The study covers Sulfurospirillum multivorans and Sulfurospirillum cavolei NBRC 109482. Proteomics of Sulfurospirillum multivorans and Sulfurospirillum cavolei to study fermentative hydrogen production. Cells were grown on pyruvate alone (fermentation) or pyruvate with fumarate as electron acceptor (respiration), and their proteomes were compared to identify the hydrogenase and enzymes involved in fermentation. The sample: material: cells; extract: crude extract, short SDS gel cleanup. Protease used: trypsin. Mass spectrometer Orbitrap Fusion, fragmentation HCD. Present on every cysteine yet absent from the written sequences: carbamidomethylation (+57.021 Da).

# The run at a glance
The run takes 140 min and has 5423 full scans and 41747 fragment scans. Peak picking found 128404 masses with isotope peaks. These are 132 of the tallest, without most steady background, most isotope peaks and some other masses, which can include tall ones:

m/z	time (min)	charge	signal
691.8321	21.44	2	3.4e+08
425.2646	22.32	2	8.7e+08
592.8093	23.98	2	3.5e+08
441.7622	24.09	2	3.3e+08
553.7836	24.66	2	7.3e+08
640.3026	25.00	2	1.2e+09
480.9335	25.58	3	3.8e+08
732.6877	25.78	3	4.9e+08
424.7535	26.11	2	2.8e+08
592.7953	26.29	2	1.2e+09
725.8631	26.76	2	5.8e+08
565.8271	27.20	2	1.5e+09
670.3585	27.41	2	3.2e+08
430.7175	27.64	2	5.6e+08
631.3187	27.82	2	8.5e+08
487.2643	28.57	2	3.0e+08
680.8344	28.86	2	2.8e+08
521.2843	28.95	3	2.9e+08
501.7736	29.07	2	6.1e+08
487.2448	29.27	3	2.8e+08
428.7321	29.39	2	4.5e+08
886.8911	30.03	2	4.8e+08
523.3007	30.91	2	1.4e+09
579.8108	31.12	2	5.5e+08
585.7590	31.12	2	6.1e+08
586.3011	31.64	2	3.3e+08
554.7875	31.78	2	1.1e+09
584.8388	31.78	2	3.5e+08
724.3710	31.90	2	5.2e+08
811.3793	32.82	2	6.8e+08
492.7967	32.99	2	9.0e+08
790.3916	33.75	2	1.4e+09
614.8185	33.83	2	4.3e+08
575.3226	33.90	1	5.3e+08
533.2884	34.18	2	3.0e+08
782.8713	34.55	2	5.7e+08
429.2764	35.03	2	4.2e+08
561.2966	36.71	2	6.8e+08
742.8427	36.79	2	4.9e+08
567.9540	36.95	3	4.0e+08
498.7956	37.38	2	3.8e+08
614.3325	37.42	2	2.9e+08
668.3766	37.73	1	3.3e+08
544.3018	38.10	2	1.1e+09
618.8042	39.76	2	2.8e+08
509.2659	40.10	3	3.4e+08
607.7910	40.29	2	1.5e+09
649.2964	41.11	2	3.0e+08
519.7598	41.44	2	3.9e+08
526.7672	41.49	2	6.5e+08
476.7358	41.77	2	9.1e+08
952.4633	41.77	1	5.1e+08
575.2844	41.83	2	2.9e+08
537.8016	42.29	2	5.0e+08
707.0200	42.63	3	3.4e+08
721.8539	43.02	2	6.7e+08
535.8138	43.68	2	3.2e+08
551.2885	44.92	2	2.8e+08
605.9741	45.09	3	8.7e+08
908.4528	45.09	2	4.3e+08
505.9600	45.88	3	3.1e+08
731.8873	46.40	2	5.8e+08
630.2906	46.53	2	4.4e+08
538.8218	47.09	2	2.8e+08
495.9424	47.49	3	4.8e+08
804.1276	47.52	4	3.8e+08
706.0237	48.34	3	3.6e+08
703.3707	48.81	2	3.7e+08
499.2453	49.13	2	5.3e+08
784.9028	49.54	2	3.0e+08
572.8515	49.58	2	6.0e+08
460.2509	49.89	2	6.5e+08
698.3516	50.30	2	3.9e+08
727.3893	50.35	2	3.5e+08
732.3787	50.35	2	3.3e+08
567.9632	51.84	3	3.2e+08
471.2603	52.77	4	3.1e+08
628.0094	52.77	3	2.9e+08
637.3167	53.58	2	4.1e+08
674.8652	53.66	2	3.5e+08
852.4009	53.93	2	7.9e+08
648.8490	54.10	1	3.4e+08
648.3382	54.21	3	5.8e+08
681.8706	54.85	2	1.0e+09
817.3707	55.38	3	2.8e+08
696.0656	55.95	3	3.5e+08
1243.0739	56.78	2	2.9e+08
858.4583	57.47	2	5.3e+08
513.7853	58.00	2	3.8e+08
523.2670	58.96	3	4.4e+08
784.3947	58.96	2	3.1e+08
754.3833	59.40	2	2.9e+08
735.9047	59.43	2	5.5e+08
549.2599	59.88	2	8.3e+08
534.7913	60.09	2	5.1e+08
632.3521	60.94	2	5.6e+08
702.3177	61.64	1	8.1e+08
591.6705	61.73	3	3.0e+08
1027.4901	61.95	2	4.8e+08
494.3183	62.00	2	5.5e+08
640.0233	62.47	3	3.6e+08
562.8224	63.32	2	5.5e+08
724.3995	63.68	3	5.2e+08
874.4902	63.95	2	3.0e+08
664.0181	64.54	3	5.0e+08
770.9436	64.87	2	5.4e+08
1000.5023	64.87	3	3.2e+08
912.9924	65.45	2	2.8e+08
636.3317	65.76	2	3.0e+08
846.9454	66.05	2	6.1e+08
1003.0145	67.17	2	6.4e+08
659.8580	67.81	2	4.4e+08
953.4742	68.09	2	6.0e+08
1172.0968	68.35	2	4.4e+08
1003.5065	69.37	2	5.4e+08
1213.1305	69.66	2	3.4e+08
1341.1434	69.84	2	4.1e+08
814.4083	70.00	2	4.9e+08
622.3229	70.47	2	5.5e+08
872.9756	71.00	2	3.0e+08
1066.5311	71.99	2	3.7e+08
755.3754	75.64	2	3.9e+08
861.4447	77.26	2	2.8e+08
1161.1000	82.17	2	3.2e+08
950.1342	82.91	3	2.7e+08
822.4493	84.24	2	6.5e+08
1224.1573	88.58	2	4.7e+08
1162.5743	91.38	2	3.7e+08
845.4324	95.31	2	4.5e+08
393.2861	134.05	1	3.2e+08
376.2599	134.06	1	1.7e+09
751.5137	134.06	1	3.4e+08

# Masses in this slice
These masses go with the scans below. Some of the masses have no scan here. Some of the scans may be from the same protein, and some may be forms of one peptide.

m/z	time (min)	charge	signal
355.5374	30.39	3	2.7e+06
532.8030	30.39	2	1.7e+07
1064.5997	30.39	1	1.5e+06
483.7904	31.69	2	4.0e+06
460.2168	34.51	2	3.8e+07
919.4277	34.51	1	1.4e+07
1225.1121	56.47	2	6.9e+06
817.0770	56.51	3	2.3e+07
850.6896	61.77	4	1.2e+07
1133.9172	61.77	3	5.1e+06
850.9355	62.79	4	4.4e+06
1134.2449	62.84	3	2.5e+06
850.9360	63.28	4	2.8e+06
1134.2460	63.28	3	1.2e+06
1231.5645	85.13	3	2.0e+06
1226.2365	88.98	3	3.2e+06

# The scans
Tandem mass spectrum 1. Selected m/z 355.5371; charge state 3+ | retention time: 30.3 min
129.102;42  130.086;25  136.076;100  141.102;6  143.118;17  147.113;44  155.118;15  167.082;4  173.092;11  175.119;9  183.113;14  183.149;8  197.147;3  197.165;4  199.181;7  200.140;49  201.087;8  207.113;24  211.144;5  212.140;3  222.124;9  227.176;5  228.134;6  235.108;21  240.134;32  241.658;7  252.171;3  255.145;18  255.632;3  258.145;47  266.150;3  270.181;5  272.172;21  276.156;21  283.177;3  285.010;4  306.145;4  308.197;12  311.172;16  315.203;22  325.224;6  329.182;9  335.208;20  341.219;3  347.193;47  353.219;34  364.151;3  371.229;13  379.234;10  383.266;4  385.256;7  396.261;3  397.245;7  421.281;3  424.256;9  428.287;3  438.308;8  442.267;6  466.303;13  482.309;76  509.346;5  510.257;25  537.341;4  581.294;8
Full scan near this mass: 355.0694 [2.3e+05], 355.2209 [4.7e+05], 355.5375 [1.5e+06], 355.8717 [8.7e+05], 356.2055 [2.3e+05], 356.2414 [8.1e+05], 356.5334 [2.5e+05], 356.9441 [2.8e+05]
Best hit: EKLLAYAEK (confidence 0.99)
From: Argininosuccinate synthase (argG, A0AA86ANM8)
Peak identities: 129.102 -> y1-H2O+, 130.086 -> y1-NH3+, 136.076 -> imm. Y, 147.113 -> y1+, 173.092 -> AE-CO internal, 199.181 -> LL-CO internal, 201.087 -> AE internal, 207.113 -> AY-CO internal, 227.176 -> LL internal, 235.108 -> AY internal, 240.134 -> b2-H2O+, 255.632 -> y4++, 258.145 -> b2+, 276.156 -> y2+, 306.145 -> AYA internal, 329.182 -> y3-H2O+, 347.193 -> y3+, 353.219 -> b3-H2O+, 364.151 -> YAE internal, 371.229 -> b3+, 466.303 -> b4-H2O+, 510.257 -> y4+, 537.341 -> b5-H2O+, 581.294 -> y5+

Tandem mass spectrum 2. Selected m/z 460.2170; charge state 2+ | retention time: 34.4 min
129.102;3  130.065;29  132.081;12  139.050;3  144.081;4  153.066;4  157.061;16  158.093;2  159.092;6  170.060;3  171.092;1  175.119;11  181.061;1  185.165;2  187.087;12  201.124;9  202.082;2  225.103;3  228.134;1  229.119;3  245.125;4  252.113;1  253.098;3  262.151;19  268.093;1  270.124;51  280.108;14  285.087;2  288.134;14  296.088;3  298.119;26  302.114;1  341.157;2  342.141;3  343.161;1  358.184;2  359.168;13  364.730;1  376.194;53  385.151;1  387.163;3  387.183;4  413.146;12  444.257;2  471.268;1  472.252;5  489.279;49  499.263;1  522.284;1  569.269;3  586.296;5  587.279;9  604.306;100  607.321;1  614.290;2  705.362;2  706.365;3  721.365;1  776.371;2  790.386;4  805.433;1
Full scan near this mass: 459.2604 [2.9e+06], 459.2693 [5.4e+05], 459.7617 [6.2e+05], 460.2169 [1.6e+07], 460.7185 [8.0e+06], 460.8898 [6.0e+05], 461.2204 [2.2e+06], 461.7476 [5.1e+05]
Best hit: EWDLNSR (confidence 0.99)
From: Argininosuccinate synthase (argG, A0AA86ANM8)
Peak identities: 158.093 -> y1-NH3+, 159.092 -> imm. W, 175.119 -> y1+, 201.124 -> DL-CO internal, 202.082 -> NS internal, 228.134 -> LN internal, 229.119 -> DL internal, 245.125 -> y2-NH3+, 262.151 -> y2+, 288.134 -> a2+, 298.119 -> b2-H2O+, 302.114 -> WD internal, 343.161 -> DLN internal, 358.184 -> y3-H2O+, 359.168 -> y3-NH3+, 376.194 -> y3+, 387.183 -> y6-NH3++, 413.146 -> b3-H2O+, 471.268 -> y4-H2O+, 472.252 -> y4-NH3+, 489.279 -> y4+, 586.296 -> y5-H2O+, 587.279 -> y5-NH3+, 604.306 -> y5+, 790.386 -> y6+

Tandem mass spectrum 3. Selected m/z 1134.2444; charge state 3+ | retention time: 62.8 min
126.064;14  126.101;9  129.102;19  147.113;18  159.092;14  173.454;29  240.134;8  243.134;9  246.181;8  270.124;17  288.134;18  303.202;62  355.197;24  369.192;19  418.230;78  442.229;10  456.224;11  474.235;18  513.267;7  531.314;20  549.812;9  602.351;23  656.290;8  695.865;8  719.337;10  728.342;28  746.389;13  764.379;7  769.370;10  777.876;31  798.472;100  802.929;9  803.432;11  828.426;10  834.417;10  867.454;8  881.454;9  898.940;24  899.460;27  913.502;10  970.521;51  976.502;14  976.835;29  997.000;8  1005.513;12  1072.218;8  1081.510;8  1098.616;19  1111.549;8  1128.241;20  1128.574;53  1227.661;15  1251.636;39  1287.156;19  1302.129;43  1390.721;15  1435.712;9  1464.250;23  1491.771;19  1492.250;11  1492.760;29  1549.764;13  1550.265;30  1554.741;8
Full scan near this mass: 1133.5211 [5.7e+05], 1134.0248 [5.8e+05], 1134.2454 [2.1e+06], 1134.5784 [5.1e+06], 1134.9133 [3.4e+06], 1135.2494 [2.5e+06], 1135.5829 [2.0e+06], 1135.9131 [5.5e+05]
Best hit: WTVSPEKAPDQSEVIEITYEKGDPVALN[Deamidated]GVK (confidence 0.99)
From: Argininosuccinate synthase (argG, A0AA86ANM8)
Peak identities: 129.102 -> y1-H2O+, 147.113 -> y1+, 159.092 -> imm. W, 243.134 -> IE internal, 246.181 -> y2+, 270.124 -> b2-H2O+, 288.134 -> b2+, 303.202 -> y3+, 355.197 -> PEK internal, 369.192 -> b3-H2O+, 418.230 -> y4+, 442.229 -> SPEK internal, 456.224 -> b4-H2O+, 474.235 -> b4+, 531.314 -> y5+, 549.812 -> y11++, 602.351 -> y6+, 656.290 -> PDQSEV internal, 695.865 -> y13++, 719.337 -> b13-H2O++, 728.342 -> b13++, 746.389 -> y14++, 777.876 -> b14++, 798.472 -> y8+, 802.929 -> y15++, 803.432 -> y15++ 13C, 828.426 -> b7+, 834.417 -> b15++, 867.454 -> y16++, 881.454 -> b8-H2O+, 898.940 -> b16++, 899.460 -> b8+, 913.502 -> y9+, 970.521 -> y10+, 997.000 -> b18-H2O++, 1005.513 -> y28+++, 1072.218 -> y30+++, 1098.616 -> y11+, 1111.549 -> b10+, 1128.241 -> p-H2O+++, 1128.574 -> p-NH3+++, 1227.661 -> y12+, 1251.636 -> y23++, 1287.156 -> y24++, 1302.129 -> b23++, 1390.721 -> y13+, 1435.712 -> b26++, 1464.250 -> y27++, 1491.771 -> y14+, 1492.250 -> b27++, 1492.760 -> b27++ 13C, 1549.764 -> b28++, 1550.265 -> b28++ 13C, 1554.741 -> b14+

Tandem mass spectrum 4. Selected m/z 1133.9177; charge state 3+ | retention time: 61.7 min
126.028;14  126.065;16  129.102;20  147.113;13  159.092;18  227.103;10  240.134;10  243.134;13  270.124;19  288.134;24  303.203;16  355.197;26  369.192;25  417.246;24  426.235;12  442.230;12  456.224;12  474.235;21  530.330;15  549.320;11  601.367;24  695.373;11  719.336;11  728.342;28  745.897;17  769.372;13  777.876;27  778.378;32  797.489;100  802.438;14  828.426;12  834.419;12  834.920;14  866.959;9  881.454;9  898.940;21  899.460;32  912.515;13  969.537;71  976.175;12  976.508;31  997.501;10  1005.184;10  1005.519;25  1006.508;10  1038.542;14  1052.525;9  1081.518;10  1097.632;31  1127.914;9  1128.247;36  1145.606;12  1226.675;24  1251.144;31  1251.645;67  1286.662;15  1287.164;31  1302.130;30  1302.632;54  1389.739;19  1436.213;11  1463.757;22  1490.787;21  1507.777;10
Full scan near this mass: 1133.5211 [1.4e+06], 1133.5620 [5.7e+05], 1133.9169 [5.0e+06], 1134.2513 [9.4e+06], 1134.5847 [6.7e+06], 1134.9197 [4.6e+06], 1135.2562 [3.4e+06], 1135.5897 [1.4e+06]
Against scan 3, this peptide measures about 0.98 Da lighter. The peaks in common include that scan's b8+, b13++, b14++, b15++, b16++, b23++, y1+ and y3+. Moved by the same mass: scan 3's y4+ to 417.246, y5+ to 530.330, y6+ to 601.367, y8+ to 797.489, y9+ to 912.515.
Best hit: WTVSPEKAPDQSEVIEITYEKGDPVALNGVK (confidence 0.99)
From: Argininosuccinate synthase (argG, A0AA86ANM8)
Peak identities: 129.102 -> y1-H2O+, 147.113 -> y1+, 159.092 -> imm. W, 227.103 -> PE internal, 243.134 -> IE internal, 270.124 -> b2-H2O+, 288.134 -> b2+, 303.203 -> y3+, 355.197 -> PEK internal, 369.192 -> b3-H2O+, 417.246 -> y4+, 426.235 -> PEKA internal, 442.230 -> SPEK internal, 456.224 -> b4-H2O+, 474.235 -> b4+, 530.330 -> y5+, 549.320 -> y11++, 601.367 -> y6+, 695.373 -> y13++, 719.336 -> b13-H2O++, 728.342 -> b13++, 745.897 -> y14++, 777.876 -> b14++, 778.378 -> b14++ 13C, 797.489 -> y8+, 802.438 -> y15++, 828.426 -> b7+, 834.419 -> b15++, 834.920 -> b15++ 13C, 866.959 -> y16++, 881.454 -> b8-H2O+, 898.940 -> b16++, 899.460 -> b8+, 912.515 -> y9+, 969.537 -> y10+, 997.501 -> b18-NH3++, 1005.184 -> y28+++, 1005.519 -> y28+++ 13C, 1097.632 -> y11+, 1127.914 -> p-H2O+++, 1128.247 -> p-NH3+++, 1226.675 -> y12+, 1251.144 -> y23++, 1251.645 -> y23++ 13C, 1286.662 -> y24++, 1287.164 -> y24++ 13C, 1302.130 -> b23++, 1302.632 -> b23++ 13C, 1389.739 -> y13+, 1463.757 -> y27++, 1490.787 -> y14+

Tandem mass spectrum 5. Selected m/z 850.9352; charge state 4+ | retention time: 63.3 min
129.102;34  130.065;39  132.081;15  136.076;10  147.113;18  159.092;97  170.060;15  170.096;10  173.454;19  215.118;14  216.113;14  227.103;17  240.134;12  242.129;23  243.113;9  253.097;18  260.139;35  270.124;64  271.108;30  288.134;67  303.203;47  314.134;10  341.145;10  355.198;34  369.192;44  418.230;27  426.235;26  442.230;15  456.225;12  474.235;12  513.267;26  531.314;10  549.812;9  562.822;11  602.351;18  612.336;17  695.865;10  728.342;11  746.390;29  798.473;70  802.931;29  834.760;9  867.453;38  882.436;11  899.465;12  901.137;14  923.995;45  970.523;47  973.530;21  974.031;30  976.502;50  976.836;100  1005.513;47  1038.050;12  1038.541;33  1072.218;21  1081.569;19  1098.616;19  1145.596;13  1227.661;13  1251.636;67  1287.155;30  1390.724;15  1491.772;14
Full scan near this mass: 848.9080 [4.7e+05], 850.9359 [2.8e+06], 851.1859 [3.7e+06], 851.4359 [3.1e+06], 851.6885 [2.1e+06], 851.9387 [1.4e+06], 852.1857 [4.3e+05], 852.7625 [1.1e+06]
The same neutral mass as scan 3, in a different charge state and at about the same time. The peaks in common include that scan's y14+, y14++, y15++, y16++, y23++, y24++, y28+++ and y30+++.
Best hit: WTVSPEKAPDQSEVIEITYEKGDPVALN[Deamidated]GVK (confidence 0.99)
From: Argininosuccinate synthase (argG, A0AA86ANM8)
Peak identities: 129.102 -> y1-H2O+, 136.076 -> imm. Y, 147.113 -> y1+, 159.092 -> imm. W, 227.103 -> PE internal, 260.139 -> a2+, 270.124 -> b2-H2O+, 288.134 -> b2+, 303.203 -> y3+, 314.134 -> SPE internal, 341.145 -> PDQ internal, 355.198 -> PEK internal, 369.192 -> b3-H2O+, 418.230 -> y4+, 426.235 -> PEKA internal, 442.230 -> SPEK internal, 456.225 -> b4-H2O+, 474.235 -> b4+, 531.314 -> y5+, 549.812 -> y11++, 602.351 -> y6+, 695.865 -> y13++, 728.342 -> b13++, 746.390 -> y14++, 798.473 -> y8+, 802.931 -> y15++, 834.760 -> y23+++, 867.453 -> y16++, 882.436 -> b8-NH3+, 899.465 -> b8+, 901.137 -> y25+++, 923.995 -> y17++, 970.523 -> y10+, 973.530 -> y18++, 974.031 -> y18++ 13C, 976.502 -> y27+++, 976.836 -> y27+++ 13C, 1005.513 -> y28+++, 1038.050 -> y19++, 1038.541 -> y29+++, 1072.218 -> y30+++, 1081.569 -> y20++, 1098.616 -> y11+, 1145.596 -> y21++, 1227.661 -> y12+, 1251.636 -> y23++, 1287.155 -> y24++, 1390.724 -> y13+, 1491.772 -> y14+

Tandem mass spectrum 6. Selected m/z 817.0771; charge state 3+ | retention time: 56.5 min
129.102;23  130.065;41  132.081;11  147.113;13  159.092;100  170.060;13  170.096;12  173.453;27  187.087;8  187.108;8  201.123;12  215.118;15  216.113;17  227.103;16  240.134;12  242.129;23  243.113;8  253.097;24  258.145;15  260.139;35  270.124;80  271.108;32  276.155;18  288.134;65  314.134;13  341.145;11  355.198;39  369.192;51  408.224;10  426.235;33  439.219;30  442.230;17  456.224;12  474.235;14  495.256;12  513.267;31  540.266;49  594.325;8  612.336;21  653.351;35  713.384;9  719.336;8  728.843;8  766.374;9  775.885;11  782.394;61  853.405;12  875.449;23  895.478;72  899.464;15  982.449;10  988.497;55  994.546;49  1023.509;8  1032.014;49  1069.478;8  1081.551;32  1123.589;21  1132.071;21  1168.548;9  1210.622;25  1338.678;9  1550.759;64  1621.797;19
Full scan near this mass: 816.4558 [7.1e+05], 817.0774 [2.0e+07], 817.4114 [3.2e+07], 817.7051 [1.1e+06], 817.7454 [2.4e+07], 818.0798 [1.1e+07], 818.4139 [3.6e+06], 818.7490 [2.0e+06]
Compared with scan 4, the neutral mass is about 950.52 Da lighter. Recurring here: scan 4's b2+, b4+, b8+ and y1+. Moved by the same mass, divided by the ion's charge: scan 4's y12+ to 276.155 (y2+ here), y13+ to 439.219 (y3+ here), y14+ to 540.266 (y4+ here), y23++ to 775.885 (y13++ here), y27++ to 988.497 (y17++ here).
Best hit: WTVSPEKAPDQSEVIEITYEK (confidence 0.99)
From: Argininosuccinate synthase (argG, A0AA86ANM8)
Peak identities: 129.102 -> y1-H2O+, 147.113 -> y1+, 159.092 -> imm. W, 187.108 -> VS internal, 201.123 -> TV internal, 227.103 -> PE internal, 258.145 -> y2-H2O+, 260.139 -> a2+, 270.124 -> b2-H2O+, 276.155 -> y2+, 288.134 -> b2+, 314.134 -> SPE internal, 341.145 -> PDQ internal, 355.198 -> PEK internal, 369.192 -> b3-H2O+, 426.235 -> PEKA internal, 439.219 -> y3+, 442.230 -> SPEK internal, 456.224 -> b4-H2O+, 474.235 -> b4+, 540.266 -> y4+, 653.351 -> y5+, 719.336 -> b13-H2O++, 775.885 -> y13++, 782.394 -> y6+, 875.449 -> y15++, 895.478 -> y7+, 899.464 -> b8+, 988.497 -> y17++, 994.546 -> y8+, 1023.509 -> y18-NH3++, 1032.014 -> y18++, 1081.551 -> y19++, 1123.589 -> y9+, 1132.071 -> y20++, 1210.622 -> y10+, 1338.678 -> y11+, 1550.759 -> y13+, 1621.797 -> y14+

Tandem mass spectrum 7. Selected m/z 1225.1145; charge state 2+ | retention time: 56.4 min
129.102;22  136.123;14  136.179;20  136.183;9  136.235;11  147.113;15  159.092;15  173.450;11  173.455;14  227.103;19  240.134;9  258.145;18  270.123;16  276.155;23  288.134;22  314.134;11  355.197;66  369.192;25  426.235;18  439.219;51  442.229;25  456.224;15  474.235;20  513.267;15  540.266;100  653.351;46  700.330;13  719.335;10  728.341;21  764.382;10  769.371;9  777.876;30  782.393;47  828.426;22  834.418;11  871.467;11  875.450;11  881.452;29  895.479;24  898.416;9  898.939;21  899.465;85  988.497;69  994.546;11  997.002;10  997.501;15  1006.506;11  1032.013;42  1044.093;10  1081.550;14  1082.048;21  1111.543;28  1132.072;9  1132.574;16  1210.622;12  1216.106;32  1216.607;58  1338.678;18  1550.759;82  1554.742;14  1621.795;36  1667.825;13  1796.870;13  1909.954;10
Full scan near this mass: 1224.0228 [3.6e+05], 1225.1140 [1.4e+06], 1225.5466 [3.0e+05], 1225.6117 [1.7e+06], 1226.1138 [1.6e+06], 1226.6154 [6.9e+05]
Same neutral mass as scan 6, at another charge and at about the same time. The peaks in common include that scan's y11+, y13+, y14+, y15++, y17++, y18++, y19++ and y20++.
Best hit: WTVSPEKAPDQSEVIEITYEK (confidence 0.99)
From: Argininosuccinate synthase (argG, A0AA86ANM8)
Peak identities: 129.102 -> y1-H2O+, 147.113 -> y1+, 159.092 -> imm. W, 227.103 -> PE internal, 258.145 -> y2-H2O+, 270.123 -> b2-H2O+, 276.155 -> y2+, 288.134 -> b2+, 314.134 -> SPE internal, 355.197 -> PEK internal, 369.192 -> b3-H2O+, 426.235 -> PEKA internal, 439.219 -> y3+, 442.229 -> SPEK internal, 456.224 -> b4-H2O+, 474.235 -> b4+, 540.266 -> y4+, 653.351 -> y5+, 700.330 -> b6+, 719.335 -> b13-H2O++, 728.341 -> b13++, 764.382 -> y6-H2O+, 777.876 -> b14++, 782.393 -> y6+, 828.426 -> b7+, 834.418 -> b15++, 871.467 -> a8+, 875.450 -> y15++, 881.452 -> b8-H2O+, 895.479 -> y7+, 898.939 -> b16++, 899.465 -> b8+, 988.497 -> y17++, 994.546 -> y8+, 997.002 -> b18-H2O++, 997.501 -> b18-H2O++ 13C, 1032.013 -> y18++, 1081.550 -> y19++, 1082.048 -> y19++ 13C, 1111.543 -> b10+, 1132.072 -> y20++, 1132.574 -> y20++ 13C, 1210.622 -> y10+, 1216.106 -> p-H2O++, 1216.607 -> p-NH3++, 1338.678 -> y11+, 1550.759 -> y13+, 1554.742 -> b14+, 1621.795 -> y14+, 1667.825 -> b15+, 1796.870 -> b16+, 1909.954 -> b17+

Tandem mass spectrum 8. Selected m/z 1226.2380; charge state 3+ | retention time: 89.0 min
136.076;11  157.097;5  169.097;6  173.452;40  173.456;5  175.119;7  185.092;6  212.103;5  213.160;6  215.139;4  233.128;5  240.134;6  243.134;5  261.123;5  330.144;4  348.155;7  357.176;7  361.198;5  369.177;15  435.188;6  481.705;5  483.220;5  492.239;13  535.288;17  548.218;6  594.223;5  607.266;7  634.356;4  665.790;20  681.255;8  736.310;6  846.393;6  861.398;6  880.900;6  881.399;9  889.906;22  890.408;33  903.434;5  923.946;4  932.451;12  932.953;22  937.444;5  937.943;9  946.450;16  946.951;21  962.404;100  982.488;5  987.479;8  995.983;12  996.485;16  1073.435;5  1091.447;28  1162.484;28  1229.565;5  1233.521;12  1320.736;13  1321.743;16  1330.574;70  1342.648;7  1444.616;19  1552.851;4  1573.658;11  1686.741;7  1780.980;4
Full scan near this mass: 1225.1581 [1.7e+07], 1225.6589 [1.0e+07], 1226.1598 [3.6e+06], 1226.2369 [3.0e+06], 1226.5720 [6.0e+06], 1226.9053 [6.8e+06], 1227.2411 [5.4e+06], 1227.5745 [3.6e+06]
Best hit: SPYSMDANLLHISYEGLVLENPAAEPEEDMWR (confidence 0.99)
From: Argininosuccinate synthase (argG, A0AA86ANM8)
Peak identities: 136.076 -> imm. Y, 157.097 -> a2+, 169.097 -> PA internal, 175.119 -> y1+, 185.092 -> b2+, 212.103 -> NP internal, 213.160 -> LV internal, 215.139 -> LE-CO internal, 233.128 -> PY-CO internal, 240.134 -> PAA internal, 243.134 -> LE internal, 261.123 -> PY internal, 330.144 -> b3-H2O+, 348.155 -> b3+, 357.176 -> LEN internal, 361.198 -> y2+, 369.177 -> PAAE internal, 435.188 -> b4+, 481.705 -> y7++, 492.239 -> y3+, 548.218 -> b5-H2O+, 594.223 -> PYSMD internal, 607.266 -> y4+, 665.790 -> y11++, 681.255 -> b6+, 736.310 -> y5+, 861.398 -> b15++, 880.900 -> b16-H2O++, 881.399 -> b16-NH3++, 889.906 -> b16++, 890.408 -> b16++ 13C, 937.444 -> b17-H2O++, 937.943 -> b17-NH3++, 946.450 -> b17++, 946.951 -> b17++ 13C, 962.404 -> y7+, 987.479 -> b18-NH3++, 995.983 -> b18++, 996.485 -> b18++ 13C, 1073.435 -> y8-H2O+, 1091.447 -> y8+, 1162.484 -> y9+, 1229.565 -> b11+, 1233.521 -> y10+, 1330.574 -> y11+, 1342.648 -> b12+, 1444.616 -> y12+, 1573.658 -> y13+, 1686.741 -> y14+

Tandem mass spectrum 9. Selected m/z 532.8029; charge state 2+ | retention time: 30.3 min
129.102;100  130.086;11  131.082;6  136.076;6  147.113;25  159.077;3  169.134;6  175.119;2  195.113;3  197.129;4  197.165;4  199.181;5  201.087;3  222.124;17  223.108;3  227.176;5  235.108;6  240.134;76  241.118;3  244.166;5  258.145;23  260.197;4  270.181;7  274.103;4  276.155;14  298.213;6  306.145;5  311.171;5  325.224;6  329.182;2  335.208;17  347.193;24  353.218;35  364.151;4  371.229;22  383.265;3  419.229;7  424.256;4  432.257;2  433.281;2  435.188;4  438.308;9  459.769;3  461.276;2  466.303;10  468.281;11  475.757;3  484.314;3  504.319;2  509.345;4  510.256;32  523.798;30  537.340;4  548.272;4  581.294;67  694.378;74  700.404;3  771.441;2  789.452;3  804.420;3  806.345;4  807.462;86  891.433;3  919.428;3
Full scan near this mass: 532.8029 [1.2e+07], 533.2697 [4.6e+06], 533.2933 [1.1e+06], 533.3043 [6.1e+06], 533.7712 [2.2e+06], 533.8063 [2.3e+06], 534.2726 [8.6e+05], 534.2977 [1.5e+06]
The same neutral mass as scan 1, at another charge and at about the same time. Recurring here: that scan's b2+, b3+, y1+, y2+, y3+, y4+ and y5+.
Best hit: EKLLAYAEK (confidence 0.99)
From: Argininosuccinate synthase (argG, A0AA86ANM8)
Peak identities: 129.102 -> y1-H2O+, 130.086 -> y1-NH3+, 136.076 -> imm. Y, 147.113 -> y1+, 199.181 -> LL-CO internal, 201.087 -> AE internal, 227.176 -> LL internal, 235.108 -> AY internal, 240.134 -> b2-H2O+, 241.118 -> b2-NH3+, 258.145 -> b2+, 276.155 -> y2+, 298.213 -> LLA internal, 306.145 -> AYA internal, 329.182 -> y3-H2O+, 347.193 -> y3+, 353.218 -> b3-H2O+, 364.151 -> YAE internal, 371.229 -> b3+, 419.229 -> LAYA internal, 435.188 -> AYAE internal, 459.769 -> y8-NH3++, 461.276 -> LLAY internal, 466.303 -> b4-H2O+, 468.281 -> y8++, 484.314 -> b4+, 510.256 -> y4+, 523.798 -> p-H2O++, 537.340 -> b5-H2O+, 581.294 -> y5+, 694.378 -> y6+, 700.404 -> b6-H2O+, 771.441 -> b7-H2O+, 789.452 -> b7+, 807.462 -> y7+

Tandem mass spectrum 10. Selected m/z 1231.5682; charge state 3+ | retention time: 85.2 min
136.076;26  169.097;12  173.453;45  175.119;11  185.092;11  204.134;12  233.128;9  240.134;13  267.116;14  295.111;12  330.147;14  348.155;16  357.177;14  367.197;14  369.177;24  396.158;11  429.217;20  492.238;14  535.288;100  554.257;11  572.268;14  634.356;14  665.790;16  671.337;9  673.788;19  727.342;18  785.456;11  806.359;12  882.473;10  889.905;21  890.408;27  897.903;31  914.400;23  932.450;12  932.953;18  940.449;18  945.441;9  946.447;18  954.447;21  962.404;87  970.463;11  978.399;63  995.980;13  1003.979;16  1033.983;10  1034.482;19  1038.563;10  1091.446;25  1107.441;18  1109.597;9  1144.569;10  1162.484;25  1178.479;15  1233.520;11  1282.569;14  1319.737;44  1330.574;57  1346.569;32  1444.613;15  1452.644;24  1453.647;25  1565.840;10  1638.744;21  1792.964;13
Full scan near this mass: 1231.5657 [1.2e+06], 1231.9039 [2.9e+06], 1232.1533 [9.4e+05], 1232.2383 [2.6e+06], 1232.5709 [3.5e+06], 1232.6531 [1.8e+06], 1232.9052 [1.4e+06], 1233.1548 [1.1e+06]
Against scan 8, the neutral mass is about 15.99 Da heavier. The peaks in common include that scan's y3+, y7+, y8+, y9+, y10+, y11+, y11++ and y12+. Moved by the same mass, divided by the ion's charge: that scan's b16++ to 897.903, b17++ to 954.447, b18++ to 1003.979.
Best hit: SPYSM[Oxidation]DANLLHISYEGLVLENPAAEPEEDMWR (confidence 0.90)
From: Argininosuccinate synthase (argG, A0AA86ANM8)
Peak identities: 136.076 -> imm. Y, 175.119 -> y1+, 185.092 -> b2+, 240.134 -> PAA internal, 330.147 -> b3-H2O+, 348.155 -> b3+, 357.177 -> LEN internal, 369.177 -> PAAE internal, 492.238 -> y3+, 665.790 -> y11++, 897.903 -> b16++, 945.441 -> b17-H2O++, 954.447 -> b17++, 962.404 -> y7+, 1003.979 -> b18++, 1033.983 -> y18-H2O++, 1034.482 -> y18-H2O++ 13C, 1091.446 -> y8+, 1162.484 -> y9+, 1233.520 -> y10+, 1330.574 -> y11+, 1444.613 -> y12+
Likely interfering peptide: GNADTIVGGIM[Oxidation]VPIAGVTFVPYAGK, 2+, precursor 1232.15. Ions: 204.134 -> y2+, 535.288 -> y5+, 572.268 -> b6+, 634.356 -> y6+, 671.337 -> b7+, 882.473 -> y8+, 1038.563 -> y10+, 1109.597 -> y11+, 1144.569 -> b12+, 1319.737 -> y13+, 1565.840 -> y15+, 1792.964 -> y18+

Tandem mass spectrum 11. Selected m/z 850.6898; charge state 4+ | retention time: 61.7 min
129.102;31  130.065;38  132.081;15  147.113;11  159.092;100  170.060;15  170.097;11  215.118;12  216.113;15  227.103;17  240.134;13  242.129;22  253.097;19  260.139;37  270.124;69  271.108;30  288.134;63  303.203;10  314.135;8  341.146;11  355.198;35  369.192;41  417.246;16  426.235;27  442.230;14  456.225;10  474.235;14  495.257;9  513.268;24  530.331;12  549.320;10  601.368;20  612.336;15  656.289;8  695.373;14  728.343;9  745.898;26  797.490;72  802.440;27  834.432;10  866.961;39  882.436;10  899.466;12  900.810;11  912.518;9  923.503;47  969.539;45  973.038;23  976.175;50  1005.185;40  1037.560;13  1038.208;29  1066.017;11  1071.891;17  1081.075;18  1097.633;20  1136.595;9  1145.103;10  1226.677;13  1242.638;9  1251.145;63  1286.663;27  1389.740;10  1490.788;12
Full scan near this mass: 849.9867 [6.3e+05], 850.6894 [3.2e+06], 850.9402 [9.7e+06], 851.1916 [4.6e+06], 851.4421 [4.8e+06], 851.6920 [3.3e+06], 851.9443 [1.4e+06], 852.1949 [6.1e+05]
Same neutral mass as scan 4, at another charge and at about the same time. Shared peaks include scan 4's y13++, y14+, y14++, y15++, y16++, y23++, y24++ and y28+++.
Best hit: WTVSPEKAPDQSEVIEITYEKGDPVALNGVK (confidence 0.99)
From: Argininosuccinate synthase (argG, A0AA86ANM8)
Peak identities: 129.102 -> y1-H2O+, 147.113 -> y1+, 159.092 -> imm. W, 227.103 -> PE internal, 260.139 -> a2+, 270.124 -> b2-H2O+, 288.134 -> b2+, 303.203 -> y3+, 314.135 -> SPE internal, 341.146 -> PDQ internal, 355.198 -> PEK internal, 369.192 -> b3-H2O+, 417.246 -> y4+, 426.235 -> PEKA internal, 442.230 -> SPEK internal, 456.225 -> b4-H2O+, 474.235 -> b4+, 530.331 -> y5+, 549.320 -> y11++, 601.368 -> y6+, 656.289 -> PDQSEV internal, 695.373 -> y13++, 728.343 -> b13++, 745.898 -> y14++, 797.490 -> y8+, 802.440 -> y15++, 866.961 -> y16++, 882.436 -> b8-NH3+, 899.466 -> b8+, 900.810 -> y25+++, 912.518 -> y9+, 923.503 -> y17++, 969.539 -> y10+, 973.038 -> y18++, 976.175 -> y27+++, 1005.185 -> y28+++, 1037.560 -> y19++, 1038.208 -> y29+++, 1071.891 -> y30+++, 1081.075 -> y20++, 1097.633 -> y11+, 1136.595 -> y21-NH3++, 1145.103 -> y21++, 1226.677 -> y12+, 1242.638 -> y23-NH3++, 1251.145 -> y23++, 1286.663 -> y24++, 1389.740 -> y13+, 1490.788 -> y14+

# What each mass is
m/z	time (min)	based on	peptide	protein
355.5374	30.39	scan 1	EKLLAYAEK	argG
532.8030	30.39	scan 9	EKLLAYAEK	argG
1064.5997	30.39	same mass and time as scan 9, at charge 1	EKLLAYAEK	argG
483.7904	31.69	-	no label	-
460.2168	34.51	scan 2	EWDLNSR	argG
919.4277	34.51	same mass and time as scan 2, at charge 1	EWDLNSR	argG
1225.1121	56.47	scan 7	WTVSPEKAPDQSEVIEITYEK	argG
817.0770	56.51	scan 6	WTVSPEKAPDQSEVIEITYEK	argG
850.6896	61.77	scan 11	WTVSPEKAPDQSEVIEITYEKGDPVALNGVK	argG
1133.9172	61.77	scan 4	WTVSPEKAPDQSEVIEITYEKGDPVALNGVK	argG
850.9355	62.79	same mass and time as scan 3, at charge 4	WTVSPEKAPDQSEVIEITYEKGDPVALN[Deamidated]GVK	argG
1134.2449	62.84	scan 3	WTVSPEKAPDQSEVIEITYEKGDPVALN[Deamidated]GVK	argG
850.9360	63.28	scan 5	WTVSPEKAPDQSEVIEITYEKGDPVALN[Deamidated]GVK	argG
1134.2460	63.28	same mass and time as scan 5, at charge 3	WTVSPEKAPDQSEVIEITYEKGDPVALN[Deamidated]GVK	argG
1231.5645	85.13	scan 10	SPYSM[Oxidation]DANLLHISYEGLVLENPAAEPEEDMWR	argG
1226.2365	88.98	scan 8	SPYSMDANLLHISYEGLVLENPAAEPEEDMWR	argG

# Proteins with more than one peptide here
- Scans 1, 2, 3, 4, 5, 6, 7, 8, 9, 10 and 11: 5 peptides of Argininosuccinate synthase (argG, A0AA86ANM8). These scans cover residues 151-166 and 178-240 of its 409 residues.